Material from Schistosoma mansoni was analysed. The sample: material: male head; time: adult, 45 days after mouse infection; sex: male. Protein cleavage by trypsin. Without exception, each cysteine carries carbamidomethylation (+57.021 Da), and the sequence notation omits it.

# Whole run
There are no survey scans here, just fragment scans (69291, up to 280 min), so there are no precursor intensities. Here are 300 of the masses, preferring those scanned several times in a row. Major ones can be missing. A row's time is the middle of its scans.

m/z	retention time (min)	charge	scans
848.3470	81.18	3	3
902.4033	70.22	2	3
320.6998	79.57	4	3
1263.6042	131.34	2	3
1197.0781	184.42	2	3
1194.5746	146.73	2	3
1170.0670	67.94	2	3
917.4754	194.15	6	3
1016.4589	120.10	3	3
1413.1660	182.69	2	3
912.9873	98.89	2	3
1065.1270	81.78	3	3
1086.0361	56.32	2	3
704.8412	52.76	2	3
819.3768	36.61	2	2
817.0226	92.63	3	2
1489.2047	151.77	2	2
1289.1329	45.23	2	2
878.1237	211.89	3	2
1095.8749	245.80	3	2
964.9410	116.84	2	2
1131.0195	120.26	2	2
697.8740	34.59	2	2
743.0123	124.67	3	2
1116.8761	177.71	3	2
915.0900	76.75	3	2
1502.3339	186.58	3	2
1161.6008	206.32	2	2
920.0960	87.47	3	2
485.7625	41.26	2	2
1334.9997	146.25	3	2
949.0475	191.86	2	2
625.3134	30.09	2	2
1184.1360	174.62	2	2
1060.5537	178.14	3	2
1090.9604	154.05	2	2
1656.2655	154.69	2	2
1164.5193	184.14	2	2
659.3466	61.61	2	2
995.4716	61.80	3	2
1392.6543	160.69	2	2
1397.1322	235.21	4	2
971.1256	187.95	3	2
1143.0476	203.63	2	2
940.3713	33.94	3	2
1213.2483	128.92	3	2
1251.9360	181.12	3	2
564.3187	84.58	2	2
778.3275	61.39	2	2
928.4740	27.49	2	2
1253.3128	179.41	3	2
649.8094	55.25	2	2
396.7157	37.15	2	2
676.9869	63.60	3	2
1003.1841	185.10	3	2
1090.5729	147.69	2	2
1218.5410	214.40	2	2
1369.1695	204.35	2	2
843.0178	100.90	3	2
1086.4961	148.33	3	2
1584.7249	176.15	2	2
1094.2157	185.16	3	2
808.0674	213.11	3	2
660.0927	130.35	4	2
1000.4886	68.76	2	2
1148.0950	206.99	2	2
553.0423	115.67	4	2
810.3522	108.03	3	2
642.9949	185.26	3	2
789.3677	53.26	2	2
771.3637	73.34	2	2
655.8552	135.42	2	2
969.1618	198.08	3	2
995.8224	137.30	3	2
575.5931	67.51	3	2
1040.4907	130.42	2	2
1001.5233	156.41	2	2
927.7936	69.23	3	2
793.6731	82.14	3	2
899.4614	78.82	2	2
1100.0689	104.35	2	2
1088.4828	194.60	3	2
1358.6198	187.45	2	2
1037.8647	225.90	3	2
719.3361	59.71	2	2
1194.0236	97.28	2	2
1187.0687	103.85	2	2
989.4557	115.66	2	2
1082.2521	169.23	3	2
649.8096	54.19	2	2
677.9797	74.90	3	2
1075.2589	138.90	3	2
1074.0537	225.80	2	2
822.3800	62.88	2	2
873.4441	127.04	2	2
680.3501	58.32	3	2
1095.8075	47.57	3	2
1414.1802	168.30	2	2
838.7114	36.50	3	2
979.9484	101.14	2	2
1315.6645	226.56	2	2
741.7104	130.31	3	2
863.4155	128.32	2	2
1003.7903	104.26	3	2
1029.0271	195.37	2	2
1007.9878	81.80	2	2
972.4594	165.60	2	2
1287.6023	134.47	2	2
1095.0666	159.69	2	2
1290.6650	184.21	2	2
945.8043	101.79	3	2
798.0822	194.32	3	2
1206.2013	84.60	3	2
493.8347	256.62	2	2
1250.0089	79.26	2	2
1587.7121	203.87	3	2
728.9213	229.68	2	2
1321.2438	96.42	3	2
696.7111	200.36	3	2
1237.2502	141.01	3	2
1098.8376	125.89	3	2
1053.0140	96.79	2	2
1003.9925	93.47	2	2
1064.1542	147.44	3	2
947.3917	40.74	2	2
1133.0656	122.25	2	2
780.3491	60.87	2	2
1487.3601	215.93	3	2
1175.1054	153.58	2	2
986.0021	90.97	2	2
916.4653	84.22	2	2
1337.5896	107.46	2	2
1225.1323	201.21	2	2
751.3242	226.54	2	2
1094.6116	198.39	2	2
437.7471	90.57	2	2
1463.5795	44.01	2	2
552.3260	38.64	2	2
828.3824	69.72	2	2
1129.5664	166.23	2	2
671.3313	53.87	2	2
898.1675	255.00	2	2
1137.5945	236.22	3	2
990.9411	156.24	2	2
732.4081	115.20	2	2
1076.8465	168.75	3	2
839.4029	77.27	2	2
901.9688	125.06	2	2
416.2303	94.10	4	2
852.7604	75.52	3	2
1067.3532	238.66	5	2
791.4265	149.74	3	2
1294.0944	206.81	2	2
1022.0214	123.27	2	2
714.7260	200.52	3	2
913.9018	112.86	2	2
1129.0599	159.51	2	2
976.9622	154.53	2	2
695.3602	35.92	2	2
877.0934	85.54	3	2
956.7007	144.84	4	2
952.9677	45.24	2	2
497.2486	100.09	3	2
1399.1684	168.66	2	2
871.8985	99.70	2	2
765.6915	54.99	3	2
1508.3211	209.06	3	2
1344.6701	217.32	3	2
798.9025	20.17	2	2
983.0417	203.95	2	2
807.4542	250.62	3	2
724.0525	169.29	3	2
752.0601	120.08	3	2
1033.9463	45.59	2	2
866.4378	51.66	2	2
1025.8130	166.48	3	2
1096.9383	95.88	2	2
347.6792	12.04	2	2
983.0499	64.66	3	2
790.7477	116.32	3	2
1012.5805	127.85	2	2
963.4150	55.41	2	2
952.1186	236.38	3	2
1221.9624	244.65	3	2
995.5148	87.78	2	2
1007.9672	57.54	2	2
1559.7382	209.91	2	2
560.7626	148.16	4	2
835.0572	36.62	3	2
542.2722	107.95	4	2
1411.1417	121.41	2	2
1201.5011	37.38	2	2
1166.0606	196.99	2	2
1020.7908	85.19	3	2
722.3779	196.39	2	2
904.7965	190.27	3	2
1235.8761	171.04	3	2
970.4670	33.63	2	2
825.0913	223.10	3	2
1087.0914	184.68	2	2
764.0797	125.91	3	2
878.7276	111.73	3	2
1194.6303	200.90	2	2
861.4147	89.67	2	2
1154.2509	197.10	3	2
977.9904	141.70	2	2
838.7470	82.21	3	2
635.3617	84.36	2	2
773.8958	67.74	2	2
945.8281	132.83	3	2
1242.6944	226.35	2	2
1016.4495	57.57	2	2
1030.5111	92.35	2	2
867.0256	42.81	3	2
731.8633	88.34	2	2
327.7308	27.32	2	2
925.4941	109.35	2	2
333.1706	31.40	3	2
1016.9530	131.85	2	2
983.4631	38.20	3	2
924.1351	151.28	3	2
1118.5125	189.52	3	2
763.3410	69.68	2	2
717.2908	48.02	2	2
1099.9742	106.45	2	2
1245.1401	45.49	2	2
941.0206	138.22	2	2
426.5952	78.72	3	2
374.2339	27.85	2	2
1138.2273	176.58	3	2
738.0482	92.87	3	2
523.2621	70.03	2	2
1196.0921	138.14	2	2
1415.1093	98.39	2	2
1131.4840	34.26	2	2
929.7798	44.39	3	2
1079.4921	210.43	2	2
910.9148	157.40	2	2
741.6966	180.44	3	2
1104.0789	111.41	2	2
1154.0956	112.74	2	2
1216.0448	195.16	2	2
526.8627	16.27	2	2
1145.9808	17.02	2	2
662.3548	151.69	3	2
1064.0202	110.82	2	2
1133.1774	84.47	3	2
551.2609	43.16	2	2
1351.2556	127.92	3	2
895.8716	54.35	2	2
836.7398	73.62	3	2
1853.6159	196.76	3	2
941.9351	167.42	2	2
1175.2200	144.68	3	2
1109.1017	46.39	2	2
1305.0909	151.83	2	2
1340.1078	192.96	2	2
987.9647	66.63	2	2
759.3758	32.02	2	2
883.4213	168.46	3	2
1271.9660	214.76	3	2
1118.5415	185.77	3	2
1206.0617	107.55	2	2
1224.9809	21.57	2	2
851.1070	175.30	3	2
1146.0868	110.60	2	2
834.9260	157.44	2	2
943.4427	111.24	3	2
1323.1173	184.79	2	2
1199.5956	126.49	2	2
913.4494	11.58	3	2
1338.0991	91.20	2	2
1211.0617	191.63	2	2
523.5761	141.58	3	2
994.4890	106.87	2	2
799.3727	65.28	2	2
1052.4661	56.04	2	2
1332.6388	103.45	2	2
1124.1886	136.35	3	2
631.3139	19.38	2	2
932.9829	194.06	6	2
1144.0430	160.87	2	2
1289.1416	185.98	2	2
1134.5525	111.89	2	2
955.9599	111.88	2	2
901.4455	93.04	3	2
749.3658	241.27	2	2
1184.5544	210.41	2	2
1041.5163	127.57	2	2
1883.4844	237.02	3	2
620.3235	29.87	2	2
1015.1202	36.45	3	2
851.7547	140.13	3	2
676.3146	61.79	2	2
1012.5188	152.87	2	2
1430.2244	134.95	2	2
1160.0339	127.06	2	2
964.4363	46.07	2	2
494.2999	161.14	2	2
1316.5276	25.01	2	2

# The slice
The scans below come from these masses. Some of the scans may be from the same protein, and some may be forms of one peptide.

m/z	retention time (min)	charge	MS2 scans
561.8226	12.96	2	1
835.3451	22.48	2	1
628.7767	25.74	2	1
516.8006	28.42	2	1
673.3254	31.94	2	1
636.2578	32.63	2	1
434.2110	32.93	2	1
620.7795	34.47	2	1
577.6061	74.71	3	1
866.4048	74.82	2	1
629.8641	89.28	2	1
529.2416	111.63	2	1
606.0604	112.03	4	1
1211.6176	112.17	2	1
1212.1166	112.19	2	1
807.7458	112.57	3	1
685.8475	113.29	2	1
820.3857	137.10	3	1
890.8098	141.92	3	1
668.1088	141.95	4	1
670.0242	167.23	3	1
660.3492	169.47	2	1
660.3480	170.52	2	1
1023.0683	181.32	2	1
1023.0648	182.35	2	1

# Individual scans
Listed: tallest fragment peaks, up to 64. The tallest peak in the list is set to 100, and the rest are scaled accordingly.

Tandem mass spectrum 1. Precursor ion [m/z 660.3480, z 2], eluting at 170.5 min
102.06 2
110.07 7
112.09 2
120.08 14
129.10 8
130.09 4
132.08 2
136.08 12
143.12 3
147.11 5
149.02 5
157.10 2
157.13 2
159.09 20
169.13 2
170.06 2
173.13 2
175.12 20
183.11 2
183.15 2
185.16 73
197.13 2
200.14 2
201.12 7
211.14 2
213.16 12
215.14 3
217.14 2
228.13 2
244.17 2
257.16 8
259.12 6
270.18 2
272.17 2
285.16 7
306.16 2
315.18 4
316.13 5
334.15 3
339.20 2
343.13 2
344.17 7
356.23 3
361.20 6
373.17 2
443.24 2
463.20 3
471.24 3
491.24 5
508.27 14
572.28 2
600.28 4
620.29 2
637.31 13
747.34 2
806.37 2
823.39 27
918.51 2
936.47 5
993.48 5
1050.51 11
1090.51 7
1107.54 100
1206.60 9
Peptide: LVGGGLWEFWR, 0.99
Labelled peaks:
ion	m/z
y9	1107.54
a2	185.16
y5	823.39
y1	175.12
imm W	159.09
imm F	120.08
y3	508.27
y4	637.31
b2	213.16
y8	1050.51
y10	1206.60
internal VG-CO	129.10
internal GGGL	285.16
y2-NH3	344.17
y9-NH3	1090.51
y2	361.20
y3-NH3	491.24
y7	993.48
internal WE	316.13
y6	936.47
internal WEF	463.20
internal FW	334.15
imm E	102.06
internal GGL	228.13
internal VG	157.10
imm R-NH3	112.09
internal FW-CO	306.16
y4-NH3	620.29
b3	270.18
y5-NH3	806.37

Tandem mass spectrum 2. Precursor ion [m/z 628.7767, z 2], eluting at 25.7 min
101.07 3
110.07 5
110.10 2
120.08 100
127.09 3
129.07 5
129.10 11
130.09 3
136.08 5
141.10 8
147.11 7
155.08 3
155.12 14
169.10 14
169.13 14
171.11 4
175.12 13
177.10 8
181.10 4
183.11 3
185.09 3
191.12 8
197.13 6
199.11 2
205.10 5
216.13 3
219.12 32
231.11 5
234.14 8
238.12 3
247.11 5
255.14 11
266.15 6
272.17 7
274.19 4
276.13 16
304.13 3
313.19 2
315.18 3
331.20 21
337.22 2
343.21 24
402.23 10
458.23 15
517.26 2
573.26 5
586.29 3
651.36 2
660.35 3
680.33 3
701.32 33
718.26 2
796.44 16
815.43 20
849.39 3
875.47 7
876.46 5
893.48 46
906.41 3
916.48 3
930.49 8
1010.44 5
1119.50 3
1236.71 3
Peptide: M(ox)VGSADYDAPSK, 0.99
Labelled peaks:
ion	m/z
a2	219.12
y3	331.20
a3	276.13
y1-H2O	129.10
y4	402.23
y2	234.14
y1	147.11
y10	1010.44
b2	247.11
imm Y	136.08
y1-NH3	130.09
y6	680.33
b2-CH4SO	183.11
y2-H2O	216.13
b3	304.13
y3-H2O	313.19
y5	517.26

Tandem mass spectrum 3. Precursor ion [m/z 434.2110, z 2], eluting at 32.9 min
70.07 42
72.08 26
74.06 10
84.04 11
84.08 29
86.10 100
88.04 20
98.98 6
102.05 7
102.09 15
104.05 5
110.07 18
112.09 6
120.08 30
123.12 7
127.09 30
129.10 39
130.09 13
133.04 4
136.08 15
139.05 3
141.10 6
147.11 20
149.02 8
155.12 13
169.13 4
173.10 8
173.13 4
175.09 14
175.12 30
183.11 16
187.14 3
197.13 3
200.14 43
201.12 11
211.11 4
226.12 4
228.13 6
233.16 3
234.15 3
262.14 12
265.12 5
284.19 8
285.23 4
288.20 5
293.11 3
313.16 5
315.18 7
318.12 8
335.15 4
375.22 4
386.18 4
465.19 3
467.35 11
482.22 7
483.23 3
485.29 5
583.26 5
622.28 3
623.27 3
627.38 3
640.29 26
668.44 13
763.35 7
Peptide: NLGTFCR, 0.99
Labelled peaks:
ion	m/z
imm L/I	86.10
a2	200.14
imm F	120.08
y1	175.12
y5	640.29
imm T	74.06
y2-NH3	318.12
y3	482.22
b2	228.13
imm R-NH3	112.09
y4	583.26
y2	335.15
b2-NH3	211.11
imm C(cam)	133.04
y5-H2O	622.28
y3-NH3	465.19

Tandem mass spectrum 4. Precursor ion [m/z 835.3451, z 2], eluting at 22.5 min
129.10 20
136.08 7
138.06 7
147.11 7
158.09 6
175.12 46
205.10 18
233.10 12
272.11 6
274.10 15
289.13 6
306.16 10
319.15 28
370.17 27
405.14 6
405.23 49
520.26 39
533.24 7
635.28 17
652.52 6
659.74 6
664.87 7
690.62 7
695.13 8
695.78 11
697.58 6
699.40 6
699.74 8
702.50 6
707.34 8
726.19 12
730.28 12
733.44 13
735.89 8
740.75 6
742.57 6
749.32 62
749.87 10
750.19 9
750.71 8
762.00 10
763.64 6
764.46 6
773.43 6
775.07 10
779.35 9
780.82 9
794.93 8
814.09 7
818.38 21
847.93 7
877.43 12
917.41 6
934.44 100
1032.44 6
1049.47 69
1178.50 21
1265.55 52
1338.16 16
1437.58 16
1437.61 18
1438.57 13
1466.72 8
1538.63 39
Peptide: MTGDSEDGKNDDVMR, 0.99
Labelled peaks:
ion	m/z
y8	934.44
y9	1049.47
y6	749.32
y11	1265.55
y3	405.23
y1	175.12
y14	1538.63
y4	520.26
y10	1178.50
a2	205.10
y5	635.28
y13	1437.58
internal TGD	274.10
b2	233.10
y2	306.16
b4	405.14
y8-NH3	917.41
b3-H2O	272.11
y1-NH3	158.09
y9-NH3	1032.44
y2-NH3	289.13

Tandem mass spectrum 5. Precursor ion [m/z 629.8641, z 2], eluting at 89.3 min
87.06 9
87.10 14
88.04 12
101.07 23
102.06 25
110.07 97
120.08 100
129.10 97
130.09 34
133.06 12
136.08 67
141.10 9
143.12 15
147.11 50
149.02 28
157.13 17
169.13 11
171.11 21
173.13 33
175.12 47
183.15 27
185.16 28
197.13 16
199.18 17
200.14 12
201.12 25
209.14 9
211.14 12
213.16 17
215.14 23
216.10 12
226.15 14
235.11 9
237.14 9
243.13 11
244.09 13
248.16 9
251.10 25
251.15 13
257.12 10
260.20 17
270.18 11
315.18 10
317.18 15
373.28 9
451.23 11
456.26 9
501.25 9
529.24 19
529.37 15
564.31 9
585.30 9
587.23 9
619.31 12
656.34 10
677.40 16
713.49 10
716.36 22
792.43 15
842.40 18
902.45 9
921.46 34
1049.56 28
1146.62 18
Peptide: LGSQCAIGVIIK, 0.90
Labelled peaks:
ion	m/z
y1-H2O	129.10
y1	147.11
y1-NH3	130.09
imm Q	101.07
b2	171.11
y2	260.20
y5	529.37
a2	143.12
y7	713.49
y11-H2O(2+)	564.31
y3	373.28

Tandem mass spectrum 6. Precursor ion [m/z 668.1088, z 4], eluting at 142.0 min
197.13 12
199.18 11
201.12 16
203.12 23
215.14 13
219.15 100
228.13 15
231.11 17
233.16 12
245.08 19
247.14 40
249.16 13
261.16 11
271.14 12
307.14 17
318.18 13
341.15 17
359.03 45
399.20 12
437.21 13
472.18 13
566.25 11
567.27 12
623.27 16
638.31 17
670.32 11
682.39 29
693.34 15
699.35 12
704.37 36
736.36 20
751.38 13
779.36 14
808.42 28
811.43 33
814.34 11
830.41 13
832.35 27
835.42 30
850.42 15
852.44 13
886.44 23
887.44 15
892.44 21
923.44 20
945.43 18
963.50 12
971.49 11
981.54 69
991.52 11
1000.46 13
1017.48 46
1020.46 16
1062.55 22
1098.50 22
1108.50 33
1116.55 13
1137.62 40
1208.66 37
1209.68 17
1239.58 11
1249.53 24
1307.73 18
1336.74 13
Peptide: FVAAQFKPENMVVAGVGIEHDALVK, 0.90
Labelled peaks:
ion	m/z
a2	219.15
y9	981.54
b2	247.14
y11	1137.62
y12	1208.66
y7	811.43
y6	682.39
y23(3+)	808.42
y13	1307.73
internal PEN	341.15
y6(3+)	228.13
internal PENM	472.18
internal GIEH	437.21
b3	318.18
internal AAQ	271.14
internal PENMVV	670.32

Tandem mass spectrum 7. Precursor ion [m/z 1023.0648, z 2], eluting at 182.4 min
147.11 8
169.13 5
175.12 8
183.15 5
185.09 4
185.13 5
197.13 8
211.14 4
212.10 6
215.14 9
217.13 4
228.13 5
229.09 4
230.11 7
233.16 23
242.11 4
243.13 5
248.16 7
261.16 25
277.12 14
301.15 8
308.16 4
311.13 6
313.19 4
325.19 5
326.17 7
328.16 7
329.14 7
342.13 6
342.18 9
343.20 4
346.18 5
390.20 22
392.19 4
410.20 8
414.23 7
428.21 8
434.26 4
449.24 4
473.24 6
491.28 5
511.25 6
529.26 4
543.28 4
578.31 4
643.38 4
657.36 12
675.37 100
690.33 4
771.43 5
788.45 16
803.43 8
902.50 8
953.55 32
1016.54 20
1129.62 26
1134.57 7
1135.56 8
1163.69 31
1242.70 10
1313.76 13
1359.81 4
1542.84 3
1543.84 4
Peptide: LFELTQAIINNLPSGSVTK, 0.99
Labelled peaks:
ion	m/z
y7	675.37
y11	1129.62
b2	261.16
a2	233.16
b3	390.20
y10	1016.54
y8	788.45
internal FE	277.12
y13	1313.76
y7-H2O	657.36
y12	1242.70
internal LT	215.14
internal INN	342.18
b7	803.43
internal TQA	301.15
y1	147.11
internal LT-H2O	197.13
internal PSGSV	428.21
y9	902.50
internal LTQA	414.23
internal TQ	230.11
y2	248.16
internal PSGS	329.14
internal TQ-H2O	212.10
internal NLP	325.19
internal LP-CO	183.15
internal IN	228.13
internal EL	243.13
internal AI	185.13
y8-NH3	771.43
y5	491.28
y4	434.26
internal PS	185.09
y6	578.31
internal PSGSVT	529.26
internal LP	211.14
internal NN	229.09
y15 isotope	1543.84
internal LTQ	343.20
internal PSG	242.11
internal QAI	313.19
y15	1542.84

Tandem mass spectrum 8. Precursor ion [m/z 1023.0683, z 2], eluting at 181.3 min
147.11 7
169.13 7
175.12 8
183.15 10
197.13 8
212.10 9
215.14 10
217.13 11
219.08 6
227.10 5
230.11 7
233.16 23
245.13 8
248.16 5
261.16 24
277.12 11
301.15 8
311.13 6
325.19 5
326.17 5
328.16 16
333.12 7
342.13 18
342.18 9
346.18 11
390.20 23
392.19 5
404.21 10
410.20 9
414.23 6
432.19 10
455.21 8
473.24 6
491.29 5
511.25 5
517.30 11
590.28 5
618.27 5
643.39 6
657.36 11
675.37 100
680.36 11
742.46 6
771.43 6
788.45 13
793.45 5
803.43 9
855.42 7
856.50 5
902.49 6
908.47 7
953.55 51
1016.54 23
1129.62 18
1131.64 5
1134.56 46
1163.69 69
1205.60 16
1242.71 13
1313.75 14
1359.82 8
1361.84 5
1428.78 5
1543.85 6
The same precursor as scan 7. Recurring here: scan 7's y5, y7, y8, y9, y10, y11, y12 and y13.
Peptide: LFELTQAIINNLPSGSVTK, 0.99
Labelled peaks:
ion	m/z
y7	675.37
b2	261.16
a2	233.16
y10	1016.54
b3	390.20
y11	1129.62
y13	1313.75
y12	1242.71
y8	788.45
y7-H2O	657.36
internal INN	342.18
b7	803.43
internal TQA	301.15
y1	147.11
internal LTQA	414.23
y9	902.49
y2	248.16
y5	491.29
internal NLP	325.19

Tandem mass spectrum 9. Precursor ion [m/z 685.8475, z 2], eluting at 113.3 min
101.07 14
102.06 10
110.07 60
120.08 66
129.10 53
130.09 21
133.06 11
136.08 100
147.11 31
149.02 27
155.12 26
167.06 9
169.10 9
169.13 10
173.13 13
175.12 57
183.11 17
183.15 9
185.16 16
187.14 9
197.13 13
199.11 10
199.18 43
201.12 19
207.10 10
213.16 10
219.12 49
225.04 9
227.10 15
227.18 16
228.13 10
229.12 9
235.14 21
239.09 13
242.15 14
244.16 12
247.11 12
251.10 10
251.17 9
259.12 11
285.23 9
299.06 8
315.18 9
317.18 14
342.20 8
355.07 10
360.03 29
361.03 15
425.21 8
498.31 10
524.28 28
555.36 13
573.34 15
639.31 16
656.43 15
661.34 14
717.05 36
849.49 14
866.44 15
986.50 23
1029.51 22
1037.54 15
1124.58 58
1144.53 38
Peptide: ILDYNLDVSYR, 0.99
Labelled peaks:
ion	m/z
imm Y	136.08
y1	175.12
a2	199.18
y9	1144.53
y4	524.28
y8	1029.51
y5	639.31
b2	227.18
y7	866.44
y3	425.21
b3	342.20

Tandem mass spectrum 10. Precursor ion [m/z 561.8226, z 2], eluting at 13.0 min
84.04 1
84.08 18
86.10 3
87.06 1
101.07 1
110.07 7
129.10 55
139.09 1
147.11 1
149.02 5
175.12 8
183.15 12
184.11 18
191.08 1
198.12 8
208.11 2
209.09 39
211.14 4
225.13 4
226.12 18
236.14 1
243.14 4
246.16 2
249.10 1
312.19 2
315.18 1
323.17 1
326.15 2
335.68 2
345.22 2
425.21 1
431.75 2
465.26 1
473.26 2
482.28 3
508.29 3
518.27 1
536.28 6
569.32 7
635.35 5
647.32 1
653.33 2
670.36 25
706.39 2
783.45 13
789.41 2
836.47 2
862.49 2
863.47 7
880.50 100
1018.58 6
Peptide: NKPITSHVAR, 0.99
Labelled peaks:
ion	m/z
y8	880.50
y6	670.36
b2-NH3	226.12
imm K-NH3	84.08
y7	783.45
internal PI-CO	183.15
y1	175.12
imm H	110.07
y5	569.32
y8-NH3	863.47
internal PITSH	536.28
internal PITSHV	635.35
b2	243.14
internal PI	211.14
b2-H2O	225.13
y4	482.28
imm L/I	86.10
y8-H2O	862.49
y2	246.16
y8-H2O(2+)	431.75
internal TSH	326.15
y3	345.22
y6(2+)	335.68
y6-NH3	653.33
internal PIT	312.19
internal TSHV	425.21
a1	87.06
y4-NH3	465.26
b3-NH3	323.17

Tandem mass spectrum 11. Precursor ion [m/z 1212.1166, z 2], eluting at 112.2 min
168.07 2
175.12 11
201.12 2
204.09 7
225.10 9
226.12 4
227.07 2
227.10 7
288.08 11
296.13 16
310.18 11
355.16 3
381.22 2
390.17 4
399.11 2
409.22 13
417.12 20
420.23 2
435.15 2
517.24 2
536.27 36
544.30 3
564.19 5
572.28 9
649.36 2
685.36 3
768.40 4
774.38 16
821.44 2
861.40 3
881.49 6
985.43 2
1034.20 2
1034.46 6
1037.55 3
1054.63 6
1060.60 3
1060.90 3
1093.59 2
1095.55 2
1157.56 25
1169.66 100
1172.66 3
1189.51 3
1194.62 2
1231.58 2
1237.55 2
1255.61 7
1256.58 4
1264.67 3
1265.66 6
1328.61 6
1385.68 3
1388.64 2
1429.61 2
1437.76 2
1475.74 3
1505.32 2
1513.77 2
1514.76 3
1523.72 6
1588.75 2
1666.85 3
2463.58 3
Peptide: SHALYLTIHLDPQASPQECLK selected as M+2, 0.99
Labelled peaks:
ion	m/z
y10	1157.56
b3	296.13
y6	774.38
b4	409.22
b2	225.10
b5	572.28
b8-H2O	881.49
b7-H2O	768.40
b11	1264.67
b6	685.36
y12	1385.68
y7	861.40
internal PQE	355.16
y3	420.23

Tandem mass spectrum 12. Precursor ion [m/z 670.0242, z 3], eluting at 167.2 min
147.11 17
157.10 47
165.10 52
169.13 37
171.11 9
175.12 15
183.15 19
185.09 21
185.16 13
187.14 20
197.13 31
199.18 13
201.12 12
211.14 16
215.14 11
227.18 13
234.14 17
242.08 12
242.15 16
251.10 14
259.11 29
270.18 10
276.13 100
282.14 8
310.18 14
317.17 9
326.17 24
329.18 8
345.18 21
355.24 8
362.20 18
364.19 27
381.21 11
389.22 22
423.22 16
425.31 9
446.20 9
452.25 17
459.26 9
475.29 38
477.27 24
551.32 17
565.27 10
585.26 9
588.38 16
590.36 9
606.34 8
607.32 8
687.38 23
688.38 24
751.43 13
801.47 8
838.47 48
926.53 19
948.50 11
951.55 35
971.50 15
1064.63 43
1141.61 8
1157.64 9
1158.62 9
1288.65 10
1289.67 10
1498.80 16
Peptide: SPPVEPIMNELLHVAAYK, 0.99
Labelled peaks:
ion	m/z
a2	157.10
y3-NH3	364.19
y6	688.38
internal PVE	326.17
b2	185.09
y1	147.11
y5	551.32
y4	452.25
internal PPVE	423.22
y13	1498.80
internal VAA	242.15
y2	310.18
b4	381.21
y11	1288.65
y10	1157.64
y7	801.47
b3	282.14

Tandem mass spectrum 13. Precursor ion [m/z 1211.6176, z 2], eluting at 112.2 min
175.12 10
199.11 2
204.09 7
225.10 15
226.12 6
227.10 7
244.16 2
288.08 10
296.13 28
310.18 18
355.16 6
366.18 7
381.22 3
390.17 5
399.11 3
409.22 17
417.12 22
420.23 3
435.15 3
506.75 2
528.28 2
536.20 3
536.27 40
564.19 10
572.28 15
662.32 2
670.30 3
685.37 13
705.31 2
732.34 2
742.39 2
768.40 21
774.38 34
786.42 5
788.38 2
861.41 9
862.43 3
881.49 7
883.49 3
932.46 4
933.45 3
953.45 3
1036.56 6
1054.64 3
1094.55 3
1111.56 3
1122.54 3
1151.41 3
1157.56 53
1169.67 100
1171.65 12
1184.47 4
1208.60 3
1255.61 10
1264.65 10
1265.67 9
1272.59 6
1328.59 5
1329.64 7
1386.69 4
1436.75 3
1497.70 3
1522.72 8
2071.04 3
Peptide: SHALYLTIHLDPQASPQECLK selected as M+1, 0.99
Labelled peaks:
ion	m/z
y10	1157.56
y6	774.38
b3	296.13
b7-H2O	768.40
b4	409.22
b5	572.28
b2	225.10
b6	685.37
y7	861.41
y13	1522.72
internal HLD	366.18
b8-H2O	881.49
internal PQ	226.12
b9	1036.56
internal PQE	355.16
y11	1272.59
b7	786.42
y8	932.46
y3	420.23

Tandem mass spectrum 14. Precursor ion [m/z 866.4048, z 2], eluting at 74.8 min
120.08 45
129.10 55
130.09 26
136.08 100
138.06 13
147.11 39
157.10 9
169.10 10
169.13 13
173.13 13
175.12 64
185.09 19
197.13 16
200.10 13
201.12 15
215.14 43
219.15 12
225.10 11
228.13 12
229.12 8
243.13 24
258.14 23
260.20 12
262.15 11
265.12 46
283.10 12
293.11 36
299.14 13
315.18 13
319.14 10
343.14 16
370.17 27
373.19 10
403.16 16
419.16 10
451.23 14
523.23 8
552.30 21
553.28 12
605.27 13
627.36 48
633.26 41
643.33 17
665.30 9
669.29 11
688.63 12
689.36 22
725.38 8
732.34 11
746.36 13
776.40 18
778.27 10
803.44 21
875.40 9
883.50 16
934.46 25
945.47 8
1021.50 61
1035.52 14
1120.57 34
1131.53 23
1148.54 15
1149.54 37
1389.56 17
Peptide: YEGNFVSGTSHYLEK selected as M+1, 0.98
Labelled peaks:
ion	m/z
imm Y	136.08
y9	1021.50
y1-H2O	129.10
a2	265.12
imm F	120.08
y1	147.11
b2	293.11
y10	1120.57
y1-NH3	130.09
y8	934.46
y2-H2O	258.14
y5	689.36
y4	552.30
y6	776.40
internal GNF	319.14

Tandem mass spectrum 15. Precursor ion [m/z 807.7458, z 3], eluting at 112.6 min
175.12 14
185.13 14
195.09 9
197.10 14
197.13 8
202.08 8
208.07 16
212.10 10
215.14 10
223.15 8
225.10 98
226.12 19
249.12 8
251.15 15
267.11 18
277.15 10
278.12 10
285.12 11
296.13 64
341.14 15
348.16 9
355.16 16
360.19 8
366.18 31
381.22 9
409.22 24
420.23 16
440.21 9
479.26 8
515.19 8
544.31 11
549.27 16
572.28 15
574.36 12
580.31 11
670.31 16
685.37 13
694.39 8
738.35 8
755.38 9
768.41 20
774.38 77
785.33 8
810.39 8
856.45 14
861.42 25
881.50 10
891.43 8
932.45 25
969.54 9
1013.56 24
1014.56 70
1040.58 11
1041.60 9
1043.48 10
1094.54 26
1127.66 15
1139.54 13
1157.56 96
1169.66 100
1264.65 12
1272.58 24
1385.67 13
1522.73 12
Peptide: SHALYLTIHLDPQASPQECLK, 0.99
Labelled peaks:
ion	m/z
b2	225.10
y10	1157.56
y6	774.38
b3	296.13
internal HLD	366.18
y8	932.45
y7	861.42
y11	1272.58
b4	409.22
b7-H2O	768.41
internal PQ	226.12
y3	420.23
y4	549.27
internal PQE	355.16
internal IH	251.15
b5	572.28
internal DPQ	341.14
internal AL	185.13
a2	197.10
y10-H2O	1139.54
y12	1385.67
b6	685.37
y13	1522.73
b11	1264.65
b3-H2O	278.12
y9-NH3	1043.48
internal LT	215.14
internal LY	277.15
internal IHLD	479.26
internal LT-H2O	197.13
internal PQEC	515.19
internal IH-CO	223.15

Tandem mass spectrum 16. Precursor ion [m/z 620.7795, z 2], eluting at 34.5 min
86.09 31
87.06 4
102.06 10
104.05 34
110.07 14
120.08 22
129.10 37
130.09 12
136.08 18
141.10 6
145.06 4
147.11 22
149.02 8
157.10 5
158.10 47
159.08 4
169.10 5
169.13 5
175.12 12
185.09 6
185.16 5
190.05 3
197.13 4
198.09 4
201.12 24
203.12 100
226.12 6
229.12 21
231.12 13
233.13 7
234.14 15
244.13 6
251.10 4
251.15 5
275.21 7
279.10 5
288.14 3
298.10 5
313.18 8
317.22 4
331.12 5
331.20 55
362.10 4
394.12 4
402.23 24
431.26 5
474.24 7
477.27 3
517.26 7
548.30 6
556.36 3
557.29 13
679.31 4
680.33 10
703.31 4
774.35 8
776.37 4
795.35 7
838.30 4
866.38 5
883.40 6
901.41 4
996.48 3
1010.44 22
Compared with scan 2, this peptide measures about 15.99 Da lighter. Recurring here: that scan's y1, y2, y3, y4, y5, y6 and y10. Moved by the same mass: scan 2's b2 to 231.12, b3 to 288.14.
Peptide: MVGSADYDAPSK, 0.99
Labelled peaks:
ion	m/z
a2	203.12
y3	331.20
y1-H2O	129.10
imm M	104.05
y4	402.23
y1	147.11
y10	1010.44
imm Y	136.08
y2	234.14
b2	231.12
y1-NH3	130.09
y6	680.33
y3-H2O	313.18
y5	517.26
y7	795.35
internal PS	185.09
internal VGS	244.13
internal AP-CO	141.10
internal VGS-H2O	226.12
internal VG	157.10
y8	866.38
internal DY	279.10
internal AP	169.10
internal GSAD	331.12
internal SA	159.08
internal DYD	394.12
internal DY-CO	251.10
internal GS	145.06
b3	288.14

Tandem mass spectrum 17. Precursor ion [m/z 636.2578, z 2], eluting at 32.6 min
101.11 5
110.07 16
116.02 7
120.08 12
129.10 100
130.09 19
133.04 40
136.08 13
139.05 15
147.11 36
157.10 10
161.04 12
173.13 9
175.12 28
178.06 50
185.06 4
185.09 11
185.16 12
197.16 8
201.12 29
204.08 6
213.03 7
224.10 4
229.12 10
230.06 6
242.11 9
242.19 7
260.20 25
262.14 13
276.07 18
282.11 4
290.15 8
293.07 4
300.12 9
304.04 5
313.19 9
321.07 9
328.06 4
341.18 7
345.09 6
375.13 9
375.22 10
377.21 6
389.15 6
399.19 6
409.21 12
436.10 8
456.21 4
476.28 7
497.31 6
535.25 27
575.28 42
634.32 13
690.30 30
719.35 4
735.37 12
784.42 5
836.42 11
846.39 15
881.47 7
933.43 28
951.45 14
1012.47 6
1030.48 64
Peptide: CCDTTVCDLK, 0.99
Labelled peaks:
ion	m/z
y1-H2O	129.10
a1	133.04
y1	147.11
y8-H2O	933.43
y4	535.25
y2	260.20
y1-NH3	130.09
y8	951.45
y5	634.32
y6	735.37
y7	836.42
y3	375.22
b2	321.07
internal VCD	375.13
b3	436.10
y2-H2O	242.19
internal CDL	389.15
imm K	101.11
a2	293.07

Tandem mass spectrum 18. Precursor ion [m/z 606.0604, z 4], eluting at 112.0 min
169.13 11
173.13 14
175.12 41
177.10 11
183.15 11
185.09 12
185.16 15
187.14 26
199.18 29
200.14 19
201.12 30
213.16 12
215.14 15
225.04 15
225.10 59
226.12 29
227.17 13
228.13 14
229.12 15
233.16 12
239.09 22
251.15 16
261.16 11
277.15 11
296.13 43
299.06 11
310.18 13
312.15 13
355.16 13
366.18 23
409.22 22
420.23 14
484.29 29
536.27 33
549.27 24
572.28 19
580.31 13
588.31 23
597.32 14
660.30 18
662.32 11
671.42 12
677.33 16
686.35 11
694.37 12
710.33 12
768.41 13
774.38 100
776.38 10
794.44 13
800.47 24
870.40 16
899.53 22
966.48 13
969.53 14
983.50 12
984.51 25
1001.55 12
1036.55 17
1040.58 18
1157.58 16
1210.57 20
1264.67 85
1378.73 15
Same neutral mass as scan 15, in a different charge state. Shared peaks include that scan's b2, b3, b4, b5, b11, y3, y4 and y6.
Peptide: SHALYLTIHLDPQASPQECLK, 0.99
Labelled peaks:
ion	m/z
y6	774.38
b11	1264.67
b2	225.10
b3	296.13
y4	549.27
internal HLD	366.18
b4	409.22
b5	572.28
y5-NH3	660.30
b9	1036.55
y5	677.33
y3	420.23
b7-H2O	768.41
internal PQE	355.16

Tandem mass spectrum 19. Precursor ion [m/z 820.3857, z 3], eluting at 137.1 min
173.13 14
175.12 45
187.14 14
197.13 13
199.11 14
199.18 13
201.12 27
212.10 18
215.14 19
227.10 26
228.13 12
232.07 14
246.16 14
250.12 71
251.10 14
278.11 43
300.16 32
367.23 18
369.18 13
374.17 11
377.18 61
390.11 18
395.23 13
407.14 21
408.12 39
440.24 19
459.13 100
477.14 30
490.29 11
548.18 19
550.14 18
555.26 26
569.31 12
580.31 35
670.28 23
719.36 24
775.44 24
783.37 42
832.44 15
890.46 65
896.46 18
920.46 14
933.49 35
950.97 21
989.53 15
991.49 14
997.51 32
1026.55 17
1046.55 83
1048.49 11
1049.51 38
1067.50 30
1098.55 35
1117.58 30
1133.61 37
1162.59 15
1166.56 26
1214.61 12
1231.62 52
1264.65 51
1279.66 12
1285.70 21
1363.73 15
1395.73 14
Peptide: TDPEFQMQSPSITTIIDDQHR, 0.90
Labelled peaks:
ion	m/z
y1	175.12
y6	783.37
y9	1098.55
y8	997.51
y4	555.26
y5	670.28
y3	440.24
y7	896.46
y12	1395.73

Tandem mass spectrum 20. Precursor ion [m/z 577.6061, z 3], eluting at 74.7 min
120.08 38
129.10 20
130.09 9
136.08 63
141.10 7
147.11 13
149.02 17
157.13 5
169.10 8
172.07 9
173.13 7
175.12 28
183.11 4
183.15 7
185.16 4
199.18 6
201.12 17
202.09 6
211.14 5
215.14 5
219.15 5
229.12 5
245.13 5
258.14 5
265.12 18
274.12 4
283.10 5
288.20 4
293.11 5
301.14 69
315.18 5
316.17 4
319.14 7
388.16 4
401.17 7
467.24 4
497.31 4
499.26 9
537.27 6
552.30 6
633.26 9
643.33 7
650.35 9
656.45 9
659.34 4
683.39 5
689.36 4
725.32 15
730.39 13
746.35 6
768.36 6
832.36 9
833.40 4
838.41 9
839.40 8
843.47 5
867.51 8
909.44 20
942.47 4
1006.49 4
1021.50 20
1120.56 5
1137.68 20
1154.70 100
Peptide: YEGNFVSGTSHYLEK, 0.90
Labelled peaks:
ion	m/z
imm Y	136.08
imm F	120.08
y1-H2O	129.10
y9	1021.50
a2	265.12
y1	147.11
y1-NH3	130.09
internal GNF	319.14
y4	552.30
b2	293.11
y10	1120.56
y2-H2O	258.14
y5	689.36
internal SHY	388.16

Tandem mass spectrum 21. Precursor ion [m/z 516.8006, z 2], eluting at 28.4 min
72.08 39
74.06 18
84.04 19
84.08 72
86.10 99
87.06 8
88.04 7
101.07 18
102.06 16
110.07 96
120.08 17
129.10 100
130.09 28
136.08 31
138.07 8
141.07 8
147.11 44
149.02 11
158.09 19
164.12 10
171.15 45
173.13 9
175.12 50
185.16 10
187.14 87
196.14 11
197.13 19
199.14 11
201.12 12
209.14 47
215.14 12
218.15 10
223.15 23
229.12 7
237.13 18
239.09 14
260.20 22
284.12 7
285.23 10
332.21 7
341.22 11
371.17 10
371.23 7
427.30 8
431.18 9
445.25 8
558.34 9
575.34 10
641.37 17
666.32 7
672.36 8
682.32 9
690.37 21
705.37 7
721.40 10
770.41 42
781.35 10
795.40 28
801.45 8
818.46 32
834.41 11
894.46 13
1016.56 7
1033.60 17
Peptide: TLKDSVELK, 0.99
Labelled peaks:
ion	m/z
y1-H2O	129.10
imm L/I	86.10
a2	187.14
imm K-NH3	84.08
y1	147.11
y7	818.46
y1-NH3	130.09
y2	260.20
y6	690.37
b2-H2O	197.13
imm E-H2O	84.04
a1	74.06
imm E	102.06
b2	215.14
y5	575.34
internal DSVE	431.18
y6-H2O	672.36
y3-H2O	371.23
imm D	88.04

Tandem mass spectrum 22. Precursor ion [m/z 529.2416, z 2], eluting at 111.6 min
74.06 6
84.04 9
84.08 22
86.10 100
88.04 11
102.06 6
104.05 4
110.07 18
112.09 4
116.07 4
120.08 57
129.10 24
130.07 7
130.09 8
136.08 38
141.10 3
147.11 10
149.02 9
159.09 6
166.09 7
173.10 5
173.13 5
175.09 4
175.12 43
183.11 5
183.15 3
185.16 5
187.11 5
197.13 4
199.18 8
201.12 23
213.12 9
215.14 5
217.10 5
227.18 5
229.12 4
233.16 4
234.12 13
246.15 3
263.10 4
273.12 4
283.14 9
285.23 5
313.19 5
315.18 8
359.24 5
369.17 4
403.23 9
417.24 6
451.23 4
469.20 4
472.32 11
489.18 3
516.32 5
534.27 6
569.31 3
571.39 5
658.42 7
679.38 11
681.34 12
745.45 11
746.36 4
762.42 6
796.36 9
Peptide: NFDFMLDR, 0.99
Labelled peaks:
ion	m/z
imm L/I	86.10
imm F	120.08
y1	175.12
a2	234.12
y5	681.34
imm D	88.04
y6	796.36
y3	403.23
y4	534.27
imm M	104.05
imm R-NH3	112.09
y2-NH3	273.12

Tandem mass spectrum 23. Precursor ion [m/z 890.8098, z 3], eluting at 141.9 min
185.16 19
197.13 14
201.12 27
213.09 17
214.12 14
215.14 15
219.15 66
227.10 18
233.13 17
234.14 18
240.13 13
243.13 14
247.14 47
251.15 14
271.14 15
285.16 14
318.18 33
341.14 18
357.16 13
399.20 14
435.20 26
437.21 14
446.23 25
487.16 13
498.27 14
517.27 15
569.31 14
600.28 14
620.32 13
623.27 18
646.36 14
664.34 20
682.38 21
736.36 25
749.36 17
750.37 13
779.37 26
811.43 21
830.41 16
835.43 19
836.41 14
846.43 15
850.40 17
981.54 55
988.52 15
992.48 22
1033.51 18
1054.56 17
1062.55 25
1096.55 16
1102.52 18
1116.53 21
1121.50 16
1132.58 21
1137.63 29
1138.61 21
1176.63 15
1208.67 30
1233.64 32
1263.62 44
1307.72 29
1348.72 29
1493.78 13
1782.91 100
Peptide: FVAAQFKPENMVVAGVGIEHDALVK selected as M+1, 0.99
Labelled peaks:
ion	m/z
a2	219.15
y9	981.54
b2	247.14
b11	1263.62
b3	318.18
y12	1208.67
y11	1137.63
y13	1307.72
b10	1132.58
y6	682.38
y7	811.43
b6	664.34
internal PEN	341.14
y22(2+)	1176.63
b5	517.27
internal AAQ	271.14
y11(2+)	569.31
internal GVG	214.12
internal AGVG	285.16
internal GIEH	437.21

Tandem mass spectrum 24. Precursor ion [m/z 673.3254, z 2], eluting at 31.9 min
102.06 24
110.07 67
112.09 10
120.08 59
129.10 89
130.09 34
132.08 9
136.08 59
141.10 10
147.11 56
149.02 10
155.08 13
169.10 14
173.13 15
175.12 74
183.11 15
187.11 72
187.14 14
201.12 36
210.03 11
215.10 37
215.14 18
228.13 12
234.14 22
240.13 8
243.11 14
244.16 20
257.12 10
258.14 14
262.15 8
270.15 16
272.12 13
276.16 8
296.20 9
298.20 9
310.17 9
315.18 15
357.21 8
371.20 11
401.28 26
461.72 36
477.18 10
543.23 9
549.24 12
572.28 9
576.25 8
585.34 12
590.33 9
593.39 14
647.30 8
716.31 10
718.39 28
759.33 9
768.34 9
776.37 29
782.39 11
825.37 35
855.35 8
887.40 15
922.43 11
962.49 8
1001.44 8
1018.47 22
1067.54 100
Peptide: DVINQGFSNHSK, 0.99
Labelled peaks:
ion	m/z
y1-H2O	129.10
a2	187.11
imm H	110.07
imm F	120.08
y1	147.11
b2	215.10
y1-NH3	130.09
y7	776.37
y9	1018.47
y2	234.14
y8-NH3	887.40
y3	371.20
y5	572.28
b3-H2O	310.17
y7-NH3	759.33
y9-NH3	1001.44

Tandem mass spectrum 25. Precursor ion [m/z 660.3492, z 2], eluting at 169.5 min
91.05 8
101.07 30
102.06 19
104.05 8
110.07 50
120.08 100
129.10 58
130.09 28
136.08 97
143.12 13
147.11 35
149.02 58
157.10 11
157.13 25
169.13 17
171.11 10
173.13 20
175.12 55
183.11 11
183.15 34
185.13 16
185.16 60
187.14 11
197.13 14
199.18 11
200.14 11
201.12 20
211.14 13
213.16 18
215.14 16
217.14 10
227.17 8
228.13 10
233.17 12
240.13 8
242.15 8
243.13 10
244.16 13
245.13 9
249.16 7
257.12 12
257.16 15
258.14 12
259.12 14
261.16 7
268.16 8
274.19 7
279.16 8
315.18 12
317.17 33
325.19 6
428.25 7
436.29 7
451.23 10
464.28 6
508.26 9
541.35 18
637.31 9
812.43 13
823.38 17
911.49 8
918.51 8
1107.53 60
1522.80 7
The same precursor as scan 1. The peaks in common include that scan's b2, y1, y3, y4, y5 and y9.
Peptide: LVGGGLWEFWR, 0.99
Labelled peaks:
ion	m/z
imm F	120.08
a2	185.16
y9	1107.53
y1	175.12
imm E	102.06
b2	213.16
y5	823.38
b8	812.43
internal GGL	228.13
y4	637.31
y3	508.26

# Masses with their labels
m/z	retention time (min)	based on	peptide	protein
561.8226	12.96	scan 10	NKPITSHVAR	Dyp-type peroxidase (A0A5K4F5W5)
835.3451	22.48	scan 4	MTGDSEDGKNDDVMR	Dyp-type peroxidase (A0A5K4F5W5)
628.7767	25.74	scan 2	M(ox)VGSADYDAPSK	Dyp-type peroxidase (A0A5K4F5W5)
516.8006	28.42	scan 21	TLKDSVELK	Dyp-type peroxidase (A0A5K4F5W5)
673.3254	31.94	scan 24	DVINQGFSNHSK	Alpha-MPP (A0A3Q0KJC3)
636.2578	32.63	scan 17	CCDTTVCDLK	Smp_201730 (A0A3Q0KUS2)
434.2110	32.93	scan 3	NLGTFCR	Smp_201730 (A0A3Q0KUS2)
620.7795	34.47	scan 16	MVGSADYDAPSK	Dyp-type peroxidase (A0A5K4F5W5)
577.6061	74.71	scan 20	YEGNFVSGTSHYLEK	Alpha-MPP (A0A3Q0KJC3)
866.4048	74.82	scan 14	YEGNFVSGTSHYLEK selected as M+1	Alpha-MPP (A0A3Q0KJC3)
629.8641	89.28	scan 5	LGSQCAIGVIIK	Alpha-MPP (A0A3Q0KJC3)
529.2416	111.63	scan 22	NFDFMLDR	Dyp-type peroxidase (A0A5K4F5W5)
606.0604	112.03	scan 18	SHALYLTIHLDPQASPQECLK	Dyp-type peroxidase (A0A5K4F5W5)
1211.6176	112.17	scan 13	SHALYLTIHLDPQASPQECLK selected as M+1	Dyp-type peroxidase (A0A5K4F5W5)
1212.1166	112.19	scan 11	SHALYLTIHLDPQASPQECLK selected as M+2	Dyp-type peroxidase (A0A5K4F5W5)
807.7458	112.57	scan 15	SHALYLTIHLDPQASPQECLK	Dyp-type peroxidase (A0A5K4F5W5)
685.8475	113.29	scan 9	ILDYNLDVSYR	Bestrophin homolog (A0A5K4EY29)
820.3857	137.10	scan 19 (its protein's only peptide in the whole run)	TDPEFQMQSPSITTIIDDQHR	NEDD8-activating enzyme E1 catalytic subunit (G4LWD7) (rests on one peptide)
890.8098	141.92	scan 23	FVAAQFKPENMVVAGVGIEHDALVK selected as M+1	Alpha-MPP (A0A3Q0KJC3)
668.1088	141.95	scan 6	FVAAQFKPENMVVAGVGIEHDALVK	Alpha-MPP (A0A3Q0KJC3)
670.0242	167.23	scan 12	SPPVEPIMNELLHVAAYK	Alpha-MPP (A0A3Q0KJC3)
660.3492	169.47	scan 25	LVGGGLWEFWR	Dyp-type peroxidase (A0A5K4F5W5)
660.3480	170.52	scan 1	LVGGGLWEFWR	Dyp-type peroxidase (A0A5K4F5W5)
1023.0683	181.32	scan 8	LFELTQAIINNLPSGSVTK	Dyp-type peroxidase (A0A5K4F5W5)
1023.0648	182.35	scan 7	LFELTQAIINNLPSGSVTK	Dyp-type peroxidase (A0A5K4F5W5)

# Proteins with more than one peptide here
- Scans 1, 2, 4, 7, 8, 10, 11, 13, 15, 16, 18, 21, 22 and 25: 8 peptides of Dyp-type peroxidase (A0A5K4F5W5). These scans cover residues 69-89, 170-188, 260-290, 320-342 and 363-373 of its 374 residues.
- Scans 3 and 17: 2 peptides of Smp_201730 (A0A3Q0KUS2). These scans cover residues 35-41 and 49-58 of its 92 residues.
- Scans 5, 6, 12, 14, 20, 23 and 24: 5 peptides of Alpha-MPP (A0A3Q0KJC3). These scans cover residues 32-43, 68-79, 84-98, 182-199 and 225-249 of its 520 residues.